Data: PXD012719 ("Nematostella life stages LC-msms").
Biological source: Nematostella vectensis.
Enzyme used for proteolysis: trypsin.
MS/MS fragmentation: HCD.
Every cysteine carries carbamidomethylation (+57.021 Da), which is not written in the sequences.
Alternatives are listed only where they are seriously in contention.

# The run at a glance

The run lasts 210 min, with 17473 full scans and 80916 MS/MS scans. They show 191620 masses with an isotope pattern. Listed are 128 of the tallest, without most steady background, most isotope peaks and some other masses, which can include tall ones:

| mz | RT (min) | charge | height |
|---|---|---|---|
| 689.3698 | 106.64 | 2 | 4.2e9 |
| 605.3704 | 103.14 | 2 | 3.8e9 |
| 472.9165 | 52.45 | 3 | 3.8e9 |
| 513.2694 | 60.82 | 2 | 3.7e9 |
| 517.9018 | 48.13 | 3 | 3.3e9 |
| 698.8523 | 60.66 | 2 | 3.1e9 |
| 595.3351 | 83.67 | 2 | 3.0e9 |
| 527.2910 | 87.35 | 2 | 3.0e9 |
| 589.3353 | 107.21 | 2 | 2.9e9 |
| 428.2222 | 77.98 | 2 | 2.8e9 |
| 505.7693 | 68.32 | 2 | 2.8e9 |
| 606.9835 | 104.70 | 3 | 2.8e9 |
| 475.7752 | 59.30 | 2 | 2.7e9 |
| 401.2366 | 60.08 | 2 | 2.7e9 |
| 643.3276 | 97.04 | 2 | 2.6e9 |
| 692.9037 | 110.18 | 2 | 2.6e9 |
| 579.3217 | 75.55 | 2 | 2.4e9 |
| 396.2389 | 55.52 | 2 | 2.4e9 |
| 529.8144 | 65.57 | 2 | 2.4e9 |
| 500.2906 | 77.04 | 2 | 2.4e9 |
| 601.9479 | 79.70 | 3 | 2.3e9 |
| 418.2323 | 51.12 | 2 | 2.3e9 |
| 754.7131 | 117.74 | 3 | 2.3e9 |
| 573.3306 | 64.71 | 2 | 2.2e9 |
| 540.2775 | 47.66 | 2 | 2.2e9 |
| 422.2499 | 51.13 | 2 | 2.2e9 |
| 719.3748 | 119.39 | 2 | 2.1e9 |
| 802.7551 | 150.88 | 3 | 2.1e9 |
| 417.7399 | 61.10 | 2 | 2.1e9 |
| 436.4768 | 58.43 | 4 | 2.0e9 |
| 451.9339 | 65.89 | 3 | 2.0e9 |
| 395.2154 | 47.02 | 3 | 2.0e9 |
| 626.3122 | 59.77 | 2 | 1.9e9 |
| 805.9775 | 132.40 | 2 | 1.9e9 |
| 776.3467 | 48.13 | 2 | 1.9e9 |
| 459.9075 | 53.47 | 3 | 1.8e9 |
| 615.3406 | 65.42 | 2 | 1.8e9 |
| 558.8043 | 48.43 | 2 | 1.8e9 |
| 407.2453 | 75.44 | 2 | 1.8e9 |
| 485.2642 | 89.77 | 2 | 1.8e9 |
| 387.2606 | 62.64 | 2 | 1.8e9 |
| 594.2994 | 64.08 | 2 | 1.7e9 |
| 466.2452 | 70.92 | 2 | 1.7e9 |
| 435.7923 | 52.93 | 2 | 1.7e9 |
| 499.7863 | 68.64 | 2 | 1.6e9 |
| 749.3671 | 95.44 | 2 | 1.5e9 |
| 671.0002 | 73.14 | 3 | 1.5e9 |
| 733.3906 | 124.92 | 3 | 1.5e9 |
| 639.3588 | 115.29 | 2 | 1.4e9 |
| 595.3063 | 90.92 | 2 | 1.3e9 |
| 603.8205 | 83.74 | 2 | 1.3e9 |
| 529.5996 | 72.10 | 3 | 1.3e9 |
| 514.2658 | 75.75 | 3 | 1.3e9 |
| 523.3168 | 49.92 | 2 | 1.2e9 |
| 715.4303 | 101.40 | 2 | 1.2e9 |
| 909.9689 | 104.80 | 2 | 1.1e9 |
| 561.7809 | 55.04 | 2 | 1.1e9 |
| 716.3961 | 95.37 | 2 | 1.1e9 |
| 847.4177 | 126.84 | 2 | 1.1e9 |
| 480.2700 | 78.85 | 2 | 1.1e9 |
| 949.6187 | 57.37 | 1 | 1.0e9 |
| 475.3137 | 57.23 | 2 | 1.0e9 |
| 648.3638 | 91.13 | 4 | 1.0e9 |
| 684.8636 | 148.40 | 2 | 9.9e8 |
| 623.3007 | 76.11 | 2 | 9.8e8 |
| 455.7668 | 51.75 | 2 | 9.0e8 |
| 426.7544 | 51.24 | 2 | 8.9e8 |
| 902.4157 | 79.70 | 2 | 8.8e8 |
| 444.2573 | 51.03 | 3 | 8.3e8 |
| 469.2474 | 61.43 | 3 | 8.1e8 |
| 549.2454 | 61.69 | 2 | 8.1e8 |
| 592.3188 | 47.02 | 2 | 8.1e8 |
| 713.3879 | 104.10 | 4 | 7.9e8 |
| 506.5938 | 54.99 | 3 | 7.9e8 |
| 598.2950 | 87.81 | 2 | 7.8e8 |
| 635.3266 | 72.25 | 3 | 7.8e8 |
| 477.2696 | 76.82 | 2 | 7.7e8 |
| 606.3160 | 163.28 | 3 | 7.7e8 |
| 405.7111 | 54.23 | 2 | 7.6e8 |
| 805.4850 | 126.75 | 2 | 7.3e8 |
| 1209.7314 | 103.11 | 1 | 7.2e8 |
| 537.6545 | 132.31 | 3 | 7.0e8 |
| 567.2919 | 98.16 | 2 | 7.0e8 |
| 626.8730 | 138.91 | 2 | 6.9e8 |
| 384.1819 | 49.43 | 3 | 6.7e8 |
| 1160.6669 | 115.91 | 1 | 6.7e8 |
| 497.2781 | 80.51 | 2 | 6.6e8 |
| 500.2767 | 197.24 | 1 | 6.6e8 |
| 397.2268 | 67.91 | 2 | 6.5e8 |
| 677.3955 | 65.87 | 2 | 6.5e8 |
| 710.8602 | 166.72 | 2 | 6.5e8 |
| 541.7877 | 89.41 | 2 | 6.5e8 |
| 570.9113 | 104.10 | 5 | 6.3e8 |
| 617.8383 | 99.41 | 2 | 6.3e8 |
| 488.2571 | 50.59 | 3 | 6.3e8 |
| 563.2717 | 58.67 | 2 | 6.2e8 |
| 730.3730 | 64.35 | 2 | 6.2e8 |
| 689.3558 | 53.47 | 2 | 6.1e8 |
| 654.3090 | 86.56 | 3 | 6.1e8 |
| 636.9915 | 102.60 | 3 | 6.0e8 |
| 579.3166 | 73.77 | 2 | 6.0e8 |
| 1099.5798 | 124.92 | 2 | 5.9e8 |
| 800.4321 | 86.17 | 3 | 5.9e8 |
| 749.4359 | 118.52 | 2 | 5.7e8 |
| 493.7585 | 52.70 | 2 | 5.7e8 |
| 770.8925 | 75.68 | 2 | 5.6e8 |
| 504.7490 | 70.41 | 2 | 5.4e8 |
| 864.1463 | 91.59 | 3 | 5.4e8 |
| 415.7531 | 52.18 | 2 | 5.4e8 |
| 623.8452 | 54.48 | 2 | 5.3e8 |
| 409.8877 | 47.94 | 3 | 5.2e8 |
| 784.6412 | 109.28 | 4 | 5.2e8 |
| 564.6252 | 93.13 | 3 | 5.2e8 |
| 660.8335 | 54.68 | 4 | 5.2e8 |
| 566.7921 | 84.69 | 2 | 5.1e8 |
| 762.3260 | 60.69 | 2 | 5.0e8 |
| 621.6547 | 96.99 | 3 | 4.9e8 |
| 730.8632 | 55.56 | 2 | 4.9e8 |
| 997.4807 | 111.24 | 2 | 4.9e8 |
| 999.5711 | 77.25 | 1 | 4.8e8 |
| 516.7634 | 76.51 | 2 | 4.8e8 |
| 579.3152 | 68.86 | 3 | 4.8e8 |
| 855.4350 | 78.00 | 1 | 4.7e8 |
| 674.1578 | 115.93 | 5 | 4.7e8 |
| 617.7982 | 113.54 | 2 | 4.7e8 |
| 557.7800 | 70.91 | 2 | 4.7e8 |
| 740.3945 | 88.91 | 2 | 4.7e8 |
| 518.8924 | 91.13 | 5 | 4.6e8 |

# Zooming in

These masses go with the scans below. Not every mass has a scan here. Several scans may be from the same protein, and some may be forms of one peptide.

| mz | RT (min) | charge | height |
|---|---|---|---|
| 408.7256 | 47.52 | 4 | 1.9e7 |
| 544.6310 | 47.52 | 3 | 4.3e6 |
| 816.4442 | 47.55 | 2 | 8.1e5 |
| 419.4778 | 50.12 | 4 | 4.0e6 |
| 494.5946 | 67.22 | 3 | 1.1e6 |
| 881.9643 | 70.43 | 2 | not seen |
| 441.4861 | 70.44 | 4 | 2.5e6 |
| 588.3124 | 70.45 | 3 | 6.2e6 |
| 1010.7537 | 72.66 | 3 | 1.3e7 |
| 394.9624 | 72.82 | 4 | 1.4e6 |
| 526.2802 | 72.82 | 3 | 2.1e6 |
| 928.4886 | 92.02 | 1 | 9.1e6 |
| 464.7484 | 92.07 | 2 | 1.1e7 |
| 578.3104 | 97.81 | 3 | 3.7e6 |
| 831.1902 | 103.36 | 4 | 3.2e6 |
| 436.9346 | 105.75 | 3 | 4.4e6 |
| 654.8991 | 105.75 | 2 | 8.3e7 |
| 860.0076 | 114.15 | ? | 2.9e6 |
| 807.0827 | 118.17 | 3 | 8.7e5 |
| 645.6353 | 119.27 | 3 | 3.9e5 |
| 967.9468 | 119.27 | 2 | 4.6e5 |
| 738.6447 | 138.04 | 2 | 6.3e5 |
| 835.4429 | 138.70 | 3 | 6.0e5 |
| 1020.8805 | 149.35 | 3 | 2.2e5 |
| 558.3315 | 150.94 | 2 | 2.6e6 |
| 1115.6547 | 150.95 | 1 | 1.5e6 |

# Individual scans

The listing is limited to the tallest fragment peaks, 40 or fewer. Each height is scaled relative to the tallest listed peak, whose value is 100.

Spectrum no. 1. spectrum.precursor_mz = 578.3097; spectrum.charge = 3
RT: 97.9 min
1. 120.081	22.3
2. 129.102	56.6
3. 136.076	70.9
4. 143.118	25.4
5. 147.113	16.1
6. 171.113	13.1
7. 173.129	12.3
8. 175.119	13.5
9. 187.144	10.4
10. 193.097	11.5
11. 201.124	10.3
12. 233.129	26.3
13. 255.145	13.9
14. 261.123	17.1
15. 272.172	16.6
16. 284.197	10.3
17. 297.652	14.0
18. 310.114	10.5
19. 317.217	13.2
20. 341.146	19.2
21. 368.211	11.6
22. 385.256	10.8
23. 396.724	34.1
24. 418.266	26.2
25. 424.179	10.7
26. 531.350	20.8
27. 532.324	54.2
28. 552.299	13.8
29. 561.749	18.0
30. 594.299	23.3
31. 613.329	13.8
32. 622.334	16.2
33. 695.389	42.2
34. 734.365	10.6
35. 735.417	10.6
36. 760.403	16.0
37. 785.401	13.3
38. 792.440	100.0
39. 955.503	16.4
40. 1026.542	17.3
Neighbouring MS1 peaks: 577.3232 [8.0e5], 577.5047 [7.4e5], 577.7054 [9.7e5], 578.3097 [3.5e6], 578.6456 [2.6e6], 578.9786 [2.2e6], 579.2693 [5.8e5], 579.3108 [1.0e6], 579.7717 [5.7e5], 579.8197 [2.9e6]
Candidates: {"[+43.0058]-LKDGHLAYPYFIPR": "very likely"}
Fragment matches: 120.081 is Imm-F, 129.102 is a1, 136.076 is Imm-Y, 175.119 is y1, 233.129 is int. YP-CO, 255.145 is y2-NH3, 261.123 is int. YP, 272.172 is y2, 297.652 is b5++, 310.114 is int. DGH, 385.256 is y3, 396.724 is y6++, 532.324 is y4, 594.299 is b5, 695.389 is y5, 760.403 is b7-H2O, 792.440 is y6, 955.503 is y7, 1026.542 is y8

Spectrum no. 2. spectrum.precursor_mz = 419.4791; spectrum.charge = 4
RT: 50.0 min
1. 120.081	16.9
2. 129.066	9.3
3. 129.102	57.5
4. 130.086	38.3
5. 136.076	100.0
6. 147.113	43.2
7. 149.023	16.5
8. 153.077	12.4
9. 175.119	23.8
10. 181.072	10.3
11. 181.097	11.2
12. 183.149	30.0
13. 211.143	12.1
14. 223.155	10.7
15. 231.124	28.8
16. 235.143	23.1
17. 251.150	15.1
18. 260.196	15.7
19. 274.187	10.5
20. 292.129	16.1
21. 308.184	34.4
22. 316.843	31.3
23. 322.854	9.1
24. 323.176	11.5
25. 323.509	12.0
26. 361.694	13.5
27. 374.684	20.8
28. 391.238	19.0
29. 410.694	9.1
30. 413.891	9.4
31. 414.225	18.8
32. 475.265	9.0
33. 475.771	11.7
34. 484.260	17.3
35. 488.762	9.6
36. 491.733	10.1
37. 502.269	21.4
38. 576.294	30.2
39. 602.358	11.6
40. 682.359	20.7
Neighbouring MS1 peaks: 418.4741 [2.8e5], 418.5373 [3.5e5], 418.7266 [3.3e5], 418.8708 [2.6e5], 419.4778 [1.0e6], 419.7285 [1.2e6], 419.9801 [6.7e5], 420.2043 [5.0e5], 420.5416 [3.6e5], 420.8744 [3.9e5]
Candidates: {"[+43.0058]-HLSHKHPLYQMLK": "long shot"}
Fragment matches: 129.102 is y1-H2O, 130.086 is y1-NH3, 136.076 is Imm-Y, 147.113 is y1, 153.077 is a1, 181.072 is b1, 260.196 is y2, 391.238 is y3, 488.762 is b8-NH3++, 502.269 is y4-NH3, 682.359 is y5

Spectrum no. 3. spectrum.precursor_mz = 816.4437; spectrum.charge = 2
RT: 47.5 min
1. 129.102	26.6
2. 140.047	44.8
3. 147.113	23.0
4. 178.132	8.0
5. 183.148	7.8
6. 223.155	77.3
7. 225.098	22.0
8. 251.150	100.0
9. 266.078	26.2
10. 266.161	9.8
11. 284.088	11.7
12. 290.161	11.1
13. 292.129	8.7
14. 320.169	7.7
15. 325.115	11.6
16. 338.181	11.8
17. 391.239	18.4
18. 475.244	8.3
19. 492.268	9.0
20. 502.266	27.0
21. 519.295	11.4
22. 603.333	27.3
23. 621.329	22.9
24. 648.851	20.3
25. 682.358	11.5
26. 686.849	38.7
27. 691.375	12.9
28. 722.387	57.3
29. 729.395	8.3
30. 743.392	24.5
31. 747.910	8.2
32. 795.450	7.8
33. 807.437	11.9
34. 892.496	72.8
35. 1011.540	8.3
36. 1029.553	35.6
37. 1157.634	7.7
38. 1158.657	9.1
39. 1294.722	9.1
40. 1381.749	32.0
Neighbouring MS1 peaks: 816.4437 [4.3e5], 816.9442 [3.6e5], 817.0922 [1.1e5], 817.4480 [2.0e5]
Candidates: {"HLSHKHPLYQMLK": "near certain"}
Fragment matches: 129.102 is y1-H2O, 147.113 is y1, 223.155 is a2, 225.098 is int. SH, 251.150 is b2, 266.161 is int. HK, 292.129 is int. YQ, 320.169 is b3-H2O, 338.181 is b3, 391.239 is y3, 475.244 is b4, 502.266 is y4-NH3, 519.295 is y4, 603.333 is b5, 621.329 is b10++, 682.358 is y5, 686.849 is b11++, 691.375 is y11++, 722.387 is b6-H2O, 743.392 is b12++, 747.910 is y12++, 795.450 is y6, 807.437 is p-H2O++, 892.496 is y7, 1029.553 is y8, 1157.634 is y9, 1294.722 is y10, 1381.749 is y11

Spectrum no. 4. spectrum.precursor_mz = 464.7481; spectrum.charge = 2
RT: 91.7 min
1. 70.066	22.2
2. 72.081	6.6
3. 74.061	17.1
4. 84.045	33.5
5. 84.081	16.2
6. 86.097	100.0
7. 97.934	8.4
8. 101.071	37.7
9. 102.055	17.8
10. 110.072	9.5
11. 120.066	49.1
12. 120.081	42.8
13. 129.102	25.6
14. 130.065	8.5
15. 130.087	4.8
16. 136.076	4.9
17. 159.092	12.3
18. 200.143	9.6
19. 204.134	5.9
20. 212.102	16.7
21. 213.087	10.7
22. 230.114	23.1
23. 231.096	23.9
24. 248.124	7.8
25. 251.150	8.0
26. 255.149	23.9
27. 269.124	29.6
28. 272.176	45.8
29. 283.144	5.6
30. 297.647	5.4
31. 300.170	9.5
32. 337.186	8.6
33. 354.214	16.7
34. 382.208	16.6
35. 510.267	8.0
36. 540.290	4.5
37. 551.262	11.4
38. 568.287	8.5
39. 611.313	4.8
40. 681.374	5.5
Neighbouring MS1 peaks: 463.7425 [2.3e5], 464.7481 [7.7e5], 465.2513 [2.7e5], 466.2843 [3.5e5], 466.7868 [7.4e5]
Candidates: {"WLPNGIQT": "near certain"}
Fragment matches: 70.066 is Imm-P, 74.061 is Imm-T, 84.045 is Imm-Q-NH3, 86.097 is Imm-L/I, 101.071 is Imm-Q, 102.055 is y1-H2O, 120.066 is y1, 159.092 is Imm-W, 212.102 is int. PN, 230.114 is y2-H2O, 231.096 is y2-NH3, 248.124 is y2, 269.124 is int. PNG, 272.176 is a2, 300.170 is b2, 382.208 is int. LPNG, 510.267 is int. PNGIQ, 540.290 is a5, 551.262 is b5-NH3, 568.287 is b5, 611.313 is y6-H2O, 681.374 is b6

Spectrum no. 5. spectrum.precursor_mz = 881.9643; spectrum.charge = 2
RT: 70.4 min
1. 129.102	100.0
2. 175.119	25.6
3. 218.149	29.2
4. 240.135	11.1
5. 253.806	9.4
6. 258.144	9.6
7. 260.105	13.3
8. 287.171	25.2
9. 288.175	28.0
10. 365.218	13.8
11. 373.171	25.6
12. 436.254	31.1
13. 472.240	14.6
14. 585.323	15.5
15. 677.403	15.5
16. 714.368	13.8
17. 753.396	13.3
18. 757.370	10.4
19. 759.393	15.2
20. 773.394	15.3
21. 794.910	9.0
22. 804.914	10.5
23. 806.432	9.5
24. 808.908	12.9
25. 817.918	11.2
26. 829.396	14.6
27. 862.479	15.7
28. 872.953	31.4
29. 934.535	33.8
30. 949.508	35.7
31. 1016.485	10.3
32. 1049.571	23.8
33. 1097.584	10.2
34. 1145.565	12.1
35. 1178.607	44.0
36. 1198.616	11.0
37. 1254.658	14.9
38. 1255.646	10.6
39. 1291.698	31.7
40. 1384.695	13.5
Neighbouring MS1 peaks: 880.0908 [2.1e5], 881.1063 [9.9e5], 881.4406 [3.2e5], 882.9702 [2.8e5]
Candidates: {"KEDVLEDKELQAFAK": "near certain"}
Fragment matches: 129.102 is y1-H2O, 218.149 is y2, 240.135 is b2-H2O, 258.144 is b2, 365.218 is y3, 373.171 is b3, 436.254 is y4, 472.240 is b4, 585.323 is b5, 677.403 is y6, 714.368 is b6, 753.396 is y13++, 773.394 is b13++, 806.432 is y7, 808.908 is b14++, 817.918 is y14++, 829.396 is b7, 872.953 is p-H2O++, 934.535 is y8, 1049.571 is y9, 1178.607 is y10, 1291.698 is y11

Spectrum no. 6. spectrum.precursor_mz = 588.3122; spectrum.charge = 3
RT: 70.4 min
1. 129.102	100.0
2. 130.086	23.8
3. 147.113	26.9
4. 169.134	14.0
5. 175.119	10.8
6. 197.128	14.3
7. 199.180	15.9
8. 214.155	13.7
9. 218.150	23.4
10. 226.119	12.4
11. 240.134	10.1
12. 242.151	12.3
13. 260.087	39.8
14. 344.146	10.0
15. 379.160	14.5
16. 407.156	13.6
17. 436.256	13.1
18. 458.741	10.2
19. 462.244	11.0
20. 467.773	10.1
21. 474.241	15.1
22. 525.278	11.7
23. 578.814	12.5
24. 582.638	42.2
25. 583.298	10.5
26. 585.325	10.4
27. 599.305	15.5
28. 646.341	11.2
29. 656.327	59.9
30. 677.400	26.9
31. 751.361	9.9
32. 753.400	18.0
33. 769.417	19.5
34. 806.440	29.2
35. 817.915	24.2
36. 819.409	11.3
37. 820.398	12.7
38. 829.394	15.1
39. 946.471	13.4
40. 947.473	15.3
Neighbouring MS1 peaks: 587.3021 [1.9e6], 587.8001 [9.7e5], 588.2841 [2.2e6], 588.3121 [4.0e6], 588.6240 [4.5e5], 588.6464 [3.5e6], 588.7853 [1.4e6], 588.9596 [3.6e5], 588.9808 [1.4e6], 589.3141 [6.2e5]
The same neutral mass as scan 5, in a different charge state and at about the same time. Shared peaks include that scan's b5, b7, y2, y4, y6, y7, y13++ and y14++.
Candidates: {"KEDVLEDKELQAFAK": "near certain"}
Fragment matches: 129.102 is y1-H2O, 130.086 is y1-NH3, 147.113 is y1, 218.150 is y2, 240.134 is b2-H2O, 344.146 is int. EDV, 436.256 is y4, 467.773 is y8++, 525.278 is y9++, 582.638 is p-NH3+++, 585.325 is b5, 646.341 is y11++, 677.400 is y6, 753.400 is y13++, 806.440 is y7, 817.915 is y14++, 829.394 is b7

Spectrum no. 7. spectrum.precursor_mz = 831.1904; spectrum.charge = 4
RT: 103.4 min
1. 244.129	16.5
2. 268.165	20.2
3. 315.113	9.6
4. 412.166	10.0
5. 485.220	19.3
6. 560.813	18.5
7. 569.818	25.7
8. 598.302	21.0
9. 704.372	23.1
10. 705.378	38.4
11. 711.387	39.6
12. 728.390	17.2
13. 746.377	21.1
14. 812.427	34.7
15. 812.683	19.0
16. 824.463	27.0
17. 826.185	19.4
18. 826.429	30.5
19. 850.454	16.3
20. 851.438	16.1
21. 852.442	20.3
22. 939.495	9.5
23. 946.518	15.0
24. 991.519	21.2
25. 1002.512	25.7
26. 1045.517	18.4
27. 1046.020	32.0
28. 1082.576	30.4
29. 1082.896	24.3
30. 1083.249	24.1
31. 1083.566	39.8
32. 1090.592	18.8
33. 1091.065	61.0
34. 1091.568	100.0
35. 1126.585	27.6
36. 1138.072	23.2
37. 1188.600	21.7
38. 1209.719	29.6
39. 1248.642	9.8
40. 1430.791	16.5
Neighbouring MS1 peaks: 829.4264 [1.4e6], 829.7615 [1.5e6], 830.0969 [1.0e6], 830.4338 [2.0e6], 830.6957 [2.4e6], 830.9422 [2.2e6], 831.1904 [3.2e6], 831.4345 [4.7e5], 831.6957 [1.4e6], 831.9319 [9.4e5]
Candidates: none found

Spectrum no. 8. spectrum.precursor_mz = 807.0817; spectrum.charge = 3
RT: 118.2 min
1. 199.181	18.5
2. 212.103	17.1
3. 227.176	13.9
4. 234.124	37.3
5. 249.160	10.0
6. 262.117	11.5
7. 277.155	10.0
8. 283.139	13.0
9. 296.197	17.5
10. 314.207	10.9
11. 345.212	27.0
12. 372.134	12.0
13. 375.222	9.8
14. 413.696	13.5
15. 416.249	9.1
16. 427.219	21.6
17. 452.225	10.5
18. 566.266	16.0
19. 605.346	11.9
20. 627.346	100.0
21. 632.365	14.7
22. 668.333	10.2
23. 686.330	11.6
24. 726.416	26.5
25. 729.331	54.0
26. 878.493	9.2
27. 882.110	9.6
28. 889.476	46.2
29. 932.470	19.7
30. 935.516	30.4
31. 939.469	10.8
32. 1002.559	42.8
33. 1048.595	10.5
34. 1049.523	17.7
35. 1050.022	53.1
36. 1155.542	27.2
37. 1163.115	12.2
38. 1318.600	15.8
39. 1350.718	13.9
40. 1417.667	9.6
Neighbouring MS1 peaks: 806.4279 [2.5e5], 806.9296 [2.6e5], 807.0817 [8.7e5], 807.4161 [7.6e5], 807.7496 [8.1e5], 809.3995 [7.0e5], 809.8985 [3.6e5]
Candidates: {"[+43.0058]-HTAVNYPLTDYVLYVPNAPTK": "toss-up"}
Fragment matches: 212.103 is int. PN, 249.160 is int. LY-CO, 277.155 is int. LY, 283.139 is int. PNA, 345.212 is y3, 413.696 is b7++, 416.249 is y4, 427.219 is int. PLTD, 452.225 is b4, 566.266 is b5, 627.346 is y6, 726.416 is y7, 729.331 is b6, 889.476 is y8, 939.469 is b8, 1002.559 is y9, 1155.542 is b10, 1318.600 is b11, 1417.667 is b12

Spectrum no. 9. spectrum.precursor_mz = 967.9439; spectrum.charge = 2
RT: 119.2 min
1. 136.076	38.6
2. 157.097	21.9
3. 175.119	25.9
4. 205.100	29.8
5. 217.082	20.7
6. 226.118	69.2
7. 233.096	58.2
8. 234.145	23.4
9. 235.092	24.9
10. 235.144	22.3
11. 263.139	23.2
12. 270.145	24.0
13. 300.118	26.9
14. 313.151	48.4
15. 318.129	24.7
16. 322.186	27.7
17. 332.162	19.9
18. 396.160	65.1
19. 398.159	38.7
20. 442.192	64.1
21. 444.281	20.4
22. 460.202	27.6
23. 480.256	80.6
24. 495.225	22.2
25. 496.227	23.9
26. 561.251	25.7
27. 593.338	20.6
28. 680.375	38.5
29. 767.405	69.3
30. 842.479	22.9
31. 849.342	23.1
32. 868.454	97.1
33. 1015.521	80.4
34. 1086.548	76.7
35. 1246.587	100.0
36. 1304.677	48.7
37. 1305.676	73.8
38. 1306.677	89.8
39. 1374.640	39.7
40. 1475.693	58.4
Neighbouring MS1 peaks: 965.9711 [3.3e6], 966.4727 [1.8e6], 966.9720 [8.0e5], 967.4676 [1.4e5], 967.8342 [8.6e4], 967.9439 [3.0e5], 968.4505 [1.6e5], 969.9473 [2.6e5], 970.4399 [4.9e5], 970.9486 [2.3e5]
Candidates: {"[+43.0058]-TVSETQCAFTSSLGTFR": "very likely"}
Fragment matches: 175.119 is y1, 217.082 is int. SE, 226.118 is b2-H2O, 300.118 is int. SET-H2O, 313.151 is b3-H2O, 318.129 is int. SET, 322.186 is y2, 442.192 is b4-H2O, 460.202 is b4, 480.256 is y4, 561.251 is b5, 593.338 is y5, 680.375 is y6, 767.405 is y7, 849.342 is b7, 868.454 is y8, 1015.521 is y9, 1086.548 is y10, 1246.587 is y11, 1374.640 is y12, 1475.693 is y13

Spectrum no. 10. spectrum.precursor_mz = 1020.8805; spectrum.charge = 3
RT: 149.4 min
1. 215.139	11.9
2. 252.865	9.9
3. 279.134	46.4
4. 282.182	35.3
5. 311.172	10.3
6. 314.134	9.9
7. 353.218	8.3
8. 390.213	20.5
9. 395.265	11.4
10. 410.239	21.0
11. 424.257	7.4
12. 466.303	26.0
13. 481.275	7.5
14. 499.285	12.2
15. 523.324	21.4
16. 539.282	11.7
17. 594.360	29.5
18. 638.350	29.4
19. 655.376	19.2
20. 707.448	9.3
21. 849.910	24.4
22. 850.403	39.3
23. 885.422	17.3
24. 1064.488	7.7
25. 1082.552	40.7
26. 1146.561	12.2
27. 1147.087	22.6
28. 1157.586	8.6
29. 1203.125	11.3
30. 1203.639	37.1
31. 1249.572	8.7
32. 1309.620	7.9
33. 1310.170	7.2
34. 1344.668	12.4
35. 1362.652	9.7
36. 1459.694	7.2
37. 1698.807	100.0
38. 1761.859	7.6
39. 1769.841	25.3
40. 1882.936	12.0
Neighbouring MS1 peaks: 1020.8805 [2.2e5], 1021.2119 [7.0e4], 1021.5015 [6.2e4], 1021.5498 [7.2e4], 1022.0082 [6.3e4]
Candidates: {"GVLTANVLGAPALLAPGQFMHTLYAYGWK isolated at M+1": "toss-up"}
Fragment matches: 215.139 is int. LT, 282.182 is int. PAL, 353.218 is b4-H2O, 390.213 is y3, 395.265 is int. PALL, 424.257 is b5-H2O, 466.303 is int. PALLA, 539.282 is b6-NH3, 638.350 is b7-NH3, 655.376 is b7, 849.910 is y14++, 885.422 is y15++, 1082.552 is y19++, 1203.125 is y22++, 1698.807 is y14, 1769.841 is y15, 1882.936 is y16

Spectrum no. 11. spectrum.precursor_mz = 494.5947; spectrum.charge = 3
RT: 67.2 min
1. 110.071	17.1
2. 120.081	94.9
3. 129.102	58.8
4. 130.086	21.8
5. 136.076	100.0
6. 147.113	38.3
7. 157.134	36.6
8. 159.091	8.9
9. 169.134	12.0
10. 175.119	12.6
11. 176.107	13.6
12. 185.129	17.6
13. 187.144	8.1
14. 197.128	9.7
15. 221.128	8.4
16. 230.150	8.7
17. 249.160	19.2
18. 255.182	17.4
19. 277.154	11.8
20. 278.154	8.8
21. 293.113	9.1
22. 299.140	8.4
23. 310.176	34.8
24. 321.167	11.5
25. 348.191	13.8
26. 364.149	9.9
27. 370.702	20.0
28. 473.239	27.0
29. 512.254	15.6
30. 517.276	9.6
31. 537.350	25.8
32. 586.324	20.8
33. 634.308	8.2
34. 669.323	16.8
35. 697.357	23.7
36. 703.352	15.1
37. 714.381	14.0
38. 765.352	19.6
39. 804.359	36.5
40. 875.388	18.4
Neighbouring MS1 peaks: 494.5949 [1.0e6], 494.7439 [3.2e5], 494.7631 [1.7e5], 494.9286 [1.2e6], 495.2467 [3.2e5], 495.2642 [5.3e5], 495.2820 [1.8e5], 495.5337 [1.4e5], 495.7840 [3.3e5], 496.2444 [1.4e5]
Candidates: {"FTKEYVQIYYK": "near certain"}
Fragment matches: 120.081 is Imm-F, 129.102 is y1-H2O, 130.086 is y1-NH3, 136.076 is Imm-Y, 147.113 is y1, 221.128 is a2, 230.150 is int. TK, 249.160 is int. IY-CO, 277.154 is int. IY, 293.113 is int. EY, 310.176 is y2, 473.239 is y3, 586.324 is y4, 669.323 is b5, 697.357 is y5-NH3, 714.381 is y5

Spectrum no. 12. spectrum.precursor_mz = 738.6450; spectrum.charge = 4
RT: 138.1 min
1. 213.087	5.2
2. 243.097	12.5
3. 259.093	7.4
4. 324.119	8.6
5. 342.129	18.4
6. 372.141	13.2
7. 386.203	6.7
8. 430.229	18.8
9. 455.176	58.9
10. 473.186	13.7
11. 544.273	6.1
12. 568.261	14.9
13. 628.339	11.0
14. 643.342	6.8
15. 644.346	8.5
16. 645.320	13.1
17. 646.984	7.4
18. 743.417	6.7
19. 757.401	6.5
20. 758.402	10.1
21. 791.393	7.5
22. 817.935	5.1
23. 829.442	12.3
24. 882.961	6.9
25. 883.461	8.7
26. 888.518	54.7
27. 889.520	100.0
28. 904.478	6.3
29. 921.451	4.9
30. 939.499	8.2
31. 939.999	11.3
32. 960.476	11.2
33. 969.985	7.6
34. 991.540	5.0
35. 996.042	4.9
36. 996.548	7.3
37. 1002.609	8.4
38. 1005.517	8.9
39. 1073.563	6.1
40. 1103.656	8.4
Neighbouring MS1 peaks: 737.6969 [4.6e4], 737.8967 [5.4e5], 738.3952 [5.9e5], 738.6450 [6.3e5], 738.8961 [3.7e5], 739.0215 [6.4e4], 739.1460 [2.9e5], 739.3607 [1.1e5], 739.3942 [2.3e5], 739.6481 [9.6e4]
Candidates: unassigned

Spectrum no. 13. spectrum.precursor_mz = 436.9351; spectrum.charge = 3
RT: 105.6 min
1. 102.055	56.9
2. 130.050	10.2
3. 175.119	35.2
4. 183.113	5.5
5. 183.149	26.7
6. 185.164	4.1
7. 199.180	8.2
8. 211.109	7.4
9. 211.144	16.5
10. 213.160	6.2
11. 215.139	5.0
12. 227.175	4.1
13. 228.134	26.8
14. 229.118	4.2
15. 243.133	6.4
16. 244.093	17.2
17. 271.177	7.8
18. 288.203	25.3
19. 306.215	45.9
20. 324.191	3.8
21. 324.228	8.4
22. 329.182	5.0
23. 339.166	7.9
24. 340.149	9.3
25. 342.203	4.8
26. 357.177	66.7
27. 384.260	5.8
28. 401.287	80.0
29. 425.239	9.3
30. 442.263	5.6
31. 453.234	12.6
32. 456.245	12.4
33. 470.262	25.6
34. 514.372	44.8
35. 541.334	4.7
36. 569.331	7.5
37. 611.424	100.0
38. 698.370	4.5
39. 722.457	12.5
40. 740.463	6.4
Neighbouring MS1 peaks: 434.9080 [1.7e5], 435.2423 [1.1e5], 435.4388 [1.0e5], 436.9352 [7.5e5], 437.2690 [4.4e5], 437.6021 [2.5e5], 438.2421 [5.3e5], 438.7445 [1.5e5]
Candidates: {"LNELVEPLLIR": "near certain"}
Fragment matches: 102.055 is Imm-E, 175.119 is y1, 183.149 is int. PL-CO, 185.164 is int. LV-CO, 199.180 is int. LL-CO, 211.109 is b2-NH3, 211.144 is int. PL, 213.160 is int. LV, 215.139 is int. EL-CO, 227.175 is int. LL, 228.134 is b2, 229.118 is int. VE, 243.133 is int. EL, 244.093 is int. NE, 271.177 is y2-NH3, 288.203 is y2, 306.215 is y5++, 324.191 is int. ELV-H2O, 324.228 is int. PLL, 329.182 is a3, 339.166 is b3-H2O, 340.149 is b3-NH3, 342.203 is int. ELV, 357.177 is b3, 384.260 is y3-NH3, 401.287 is y3, 442.263 is a4, 453.234 is b4-NH3, 456.245 is int. NELV, 470.262 is b4, 514.372 is y4, 541.334 is y9++, 569.331 is b5, 611.424 is y5, 698.370 is b6, 722.457 is y6-H2O, 740.463 is y6

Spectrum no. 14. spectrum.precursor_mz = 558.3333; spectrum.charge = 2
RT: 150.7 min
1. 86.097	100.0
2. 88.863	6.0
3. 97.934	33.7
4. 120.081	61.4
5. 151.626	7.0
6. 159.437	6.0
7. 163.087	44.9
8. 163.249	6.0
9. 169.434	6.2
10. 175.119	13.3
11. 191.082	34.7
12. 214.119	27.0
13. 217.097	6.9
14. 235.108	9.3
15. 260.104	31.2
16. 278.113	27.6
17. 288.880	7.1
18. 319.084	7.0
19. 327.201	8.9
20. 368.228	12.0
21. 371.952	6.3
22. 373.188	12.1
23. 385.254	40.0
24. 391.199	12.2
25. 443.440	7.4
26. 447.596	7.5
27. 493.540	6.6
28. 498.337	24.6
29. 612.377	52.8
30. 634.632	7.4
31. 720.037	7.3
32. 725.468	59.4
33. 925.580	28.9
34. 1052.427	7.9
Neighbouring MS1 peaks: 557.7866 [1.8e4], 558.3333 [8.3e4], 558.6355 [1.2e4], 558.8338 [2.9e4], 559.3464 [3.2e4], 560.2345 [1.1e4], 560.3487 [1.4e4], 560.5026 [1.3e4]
Candidates: {"[+43.0058]-FSLLNLPLR": "very likely"}
Fragment matches: 86.097 is Imm-L/I, 120.081 is Imm-F, 163.087 is a1, 175.119 is y1, 191.082 is b1, 260.104 is b2-H2O, 278.113 is b2, 368.228 is y3-NH3, 373.188 is b3-H2O, 385.254 is y3, 391.199 is b3, 498.337 is y4, 612.377 is y5, 725.468 is y6, 925.580 is y8

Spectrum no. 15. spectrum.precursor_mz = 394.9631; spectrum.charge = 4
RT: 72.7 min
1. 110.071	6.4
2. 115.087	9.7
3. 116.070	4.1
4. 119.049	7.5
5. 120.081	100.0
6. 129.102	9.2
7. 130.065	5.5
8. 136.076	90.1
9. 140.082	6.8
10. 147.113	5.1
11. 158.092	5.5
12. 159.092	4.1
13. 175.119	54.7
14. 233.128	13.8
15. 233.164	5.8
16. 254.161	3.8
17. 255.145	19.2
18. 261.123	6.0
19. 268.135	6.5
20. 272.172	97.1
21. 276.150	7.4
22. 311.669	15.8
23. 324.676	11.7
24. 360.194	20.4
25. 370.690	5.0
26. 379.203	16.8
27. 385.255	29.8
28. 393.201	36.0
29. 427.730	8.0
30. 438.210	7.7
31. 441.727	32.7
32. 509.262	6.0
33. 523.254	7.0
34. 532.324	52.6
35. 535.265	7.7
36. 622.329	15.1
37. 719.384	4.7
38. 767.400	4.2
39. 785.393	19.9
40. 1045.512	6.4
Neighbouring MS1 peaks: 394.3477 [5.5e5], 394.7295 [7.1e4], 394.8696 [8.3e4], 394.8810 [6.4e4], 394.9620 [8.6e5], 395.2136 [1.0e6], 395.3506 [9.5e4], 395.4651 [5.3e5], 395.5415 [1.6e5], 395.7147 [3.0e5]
Against scan 1, this peptide measures about 156.08 Da lighter. Shared peaks include that scan's y1, y2, y3 and y4. Moved by the same mass: that scan's b5 to 438.210 (b4 here).
Candidates: {"KDGHLAYPYFIPR": "near certain"}
Fragment matches: 110.071 is Imm-H, 120.081 is Imm-F, 136.076 is Imm-Y, 158.092 is y1-NH3, 175.119 is y1, 233.128 is int. YP-CO, 254.161 is y2-H2O, 255.145 is y2-NH3, 261.123 is int. YP, 272.172 is y2, 276.150 is b5++, 311.669 is b6++, 385.255 is y3, 393.201 is b7++, 438.210 is b4, 441.727 is b8++, 523.254 is b9++, 532.324 is y4, 622.329 is b6, 785.393 is b7, 1045.512 is b9

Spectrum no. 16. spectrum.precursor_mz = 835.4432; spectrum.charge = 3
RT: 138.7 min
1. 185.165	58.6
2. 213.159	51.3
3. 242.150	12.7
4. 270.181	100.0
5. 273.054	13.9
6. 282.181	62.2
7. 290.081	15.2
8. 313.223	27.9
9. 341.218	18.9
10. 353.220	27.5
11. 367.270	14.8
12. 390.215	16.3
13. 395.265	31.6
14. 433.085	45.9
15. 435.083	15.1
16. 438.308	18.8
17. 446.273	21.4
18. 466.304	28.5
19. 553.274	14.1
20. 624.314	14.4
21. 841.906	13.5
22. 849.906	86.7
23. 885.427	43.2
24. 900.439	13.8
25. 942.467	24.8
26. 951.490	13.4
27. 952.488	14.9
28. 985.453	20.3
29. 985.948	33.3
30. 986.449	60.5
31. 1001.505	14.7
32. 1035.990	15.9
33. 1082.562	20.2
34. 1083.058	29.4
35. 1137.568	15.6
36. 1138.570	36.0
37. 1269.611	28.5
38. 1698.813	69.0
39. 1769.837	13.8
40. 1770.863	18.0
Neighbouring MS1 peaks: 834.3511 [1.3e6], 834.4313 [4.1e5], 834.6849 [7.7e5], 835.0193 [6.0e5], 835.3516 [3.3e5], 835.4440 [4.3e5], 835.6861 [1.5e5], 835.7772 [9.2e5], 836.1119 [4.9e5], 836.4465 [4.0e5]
Candidates: {"VLGAPALLAPGQFMHTLYAYGWK": "near certain"}
Fragment matches: 185.165 is a2, 213.159 is b2, 242.150 is int. LGA, 270.181 is b3, 282.181 is int. PAL, 313.223 is a4, 341.218 is b4, 353.220 is int. APAL, 390.215 is y3, 395.265 is int. PALL, 466.304 is int. PALLA, 553.274 is y4, 624.314 is y5, 849.906 is y14++, 885.427 is y15++, 1001.505 is y8, 1082.562 is y19++, 1083.058 is y19++ 13C, 1137.568 is y21-H2O++, 1138.570 is y9, 1269.611 is y10, 1698.813 is y14, 1769.837 is y15

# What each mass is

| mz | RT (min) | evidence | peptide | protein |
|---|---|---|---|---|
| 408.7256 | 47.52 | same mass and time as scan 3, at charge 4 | HLSHKHPLYQMLK | Lipoxygenase domain-containing protein (A7RVF3) |
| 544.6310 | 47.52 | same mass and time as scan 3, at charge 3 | HLSHKHPLYQMLK | Lipoxygenase domain-containing protein (A7RVF3) |
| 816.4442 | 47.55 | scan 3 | HLSHKHPLYQMLK | Lipoxygenase domain-containing protein (A7RVF3) |
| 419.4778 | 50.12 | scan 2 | [+43.0058]-HLSHKHPLYQMLK (only a guess) | Lipoxygenase domain-containing protein (A7RVF3), if the peptide is right |
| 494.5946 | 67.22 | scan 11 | FTKEYVQIYYK | Lipoxygenase domain-containing protein (A7RVF3) |
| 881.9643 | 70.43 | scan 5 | KEDVLEDKELQAFAK | Lipoxygenase domain-containing protein (A7RVF3) |
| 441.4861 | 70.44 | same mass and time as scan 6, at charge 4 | KEDVLEDKELQAFAK | Lipoxygenase domain-containing protein (A7RVF3) |
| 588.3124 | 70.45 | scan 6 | KEDVLEDKELQAFAK | Lipoxygenase domain-containing protein (A7RVF3) |
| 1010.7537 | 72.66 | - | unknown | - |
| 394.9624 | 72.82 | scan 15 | KDGHLAYPYFIPR | Lipoxygenase domain-containing protein (A7RVF3) |
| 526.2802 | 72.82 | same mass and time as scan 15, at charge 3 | KDGHLAYPYFIPR | Lipoxygenase domain-containing protein (A7RVF3) |
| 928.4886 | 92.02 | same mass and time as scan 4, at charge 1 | WLPNGIQT | Lipoxygenase domain-containing protein (A7RVF3) |
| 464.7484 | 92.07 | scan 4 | WLPNGIQT | Lipoxygenase domain-containing protein (A7RVF3) |
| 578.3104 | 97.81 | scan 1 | [+43.0058]-LKDGHLAYPYFIPR | Lipoxygenase domain-containing protein (A7RVF3) |
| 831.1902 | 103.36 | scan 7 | unknown | - |
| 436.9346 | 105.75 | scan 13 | LNELVEPLLIR | Lipoxygenase domain-containing protein (A7RVF3) |
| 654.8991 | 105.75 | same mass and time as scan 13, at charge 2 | LNELVEPLLIR | Lipoxygenase domain-containing protein (A7RVF3) |
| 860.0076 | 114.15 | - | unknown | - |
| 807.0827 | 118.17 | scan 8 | [+43.0058]-HTAVNYPLTDYVLYVPNAPTK (uncertain) | Lipoxygenase domain-containing protein (A7RVF3), if the peptide is right |
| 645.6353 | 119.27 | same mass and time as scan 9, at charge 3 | [+43.0058]-TVSETQCAFTSSLGTFR | Lipoxygenase domain-containing protein (A7RVF3) |
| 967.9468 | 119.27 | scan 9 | [+43.0058]-TVSETQCAFTSSLGTFR | Lipoxygenase domain-containing protein (A7RVF3) |
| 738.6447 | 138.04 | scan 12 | unknown | - |
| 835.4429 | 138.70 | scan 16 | VLGAPALLAPGQFMHTLYAYGWK | Lipoxygenase domain-containing protein (A7RVF3) |
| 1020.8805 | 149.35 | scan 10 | GVLTANVLGAPALLAPGQFMHTLYAYGWK isolated at M+1 (uncertain) | Lipoxygenase domain-containing protein (A7RVF3), if the peptide is right |
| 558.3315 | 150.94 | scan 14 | [+43.0058]-FSLLNLPLR | Lipoxygenase domain-containing protein (A7RVF3) |
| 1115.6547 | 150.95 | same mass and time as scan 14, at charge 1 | [+43.0058]-FSLLNLPLR | Lipoxygenase domain-containing protein (A7RVF3) |

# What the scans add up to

- Scans 1, 3, 4, 5, 6, 9, 11, 13, 14, 15 and 16: 10 peptides of Lipoxygenase domain-containing protein (NEMVEDRAFT_v1g202723, A7RVF3). These scans cover residues 22-34, 45-67, 121-131, 133-147, 217-242, 269-279 and 285-306 of its 306 residues. Scans 2, 8 and 10 may belong here too.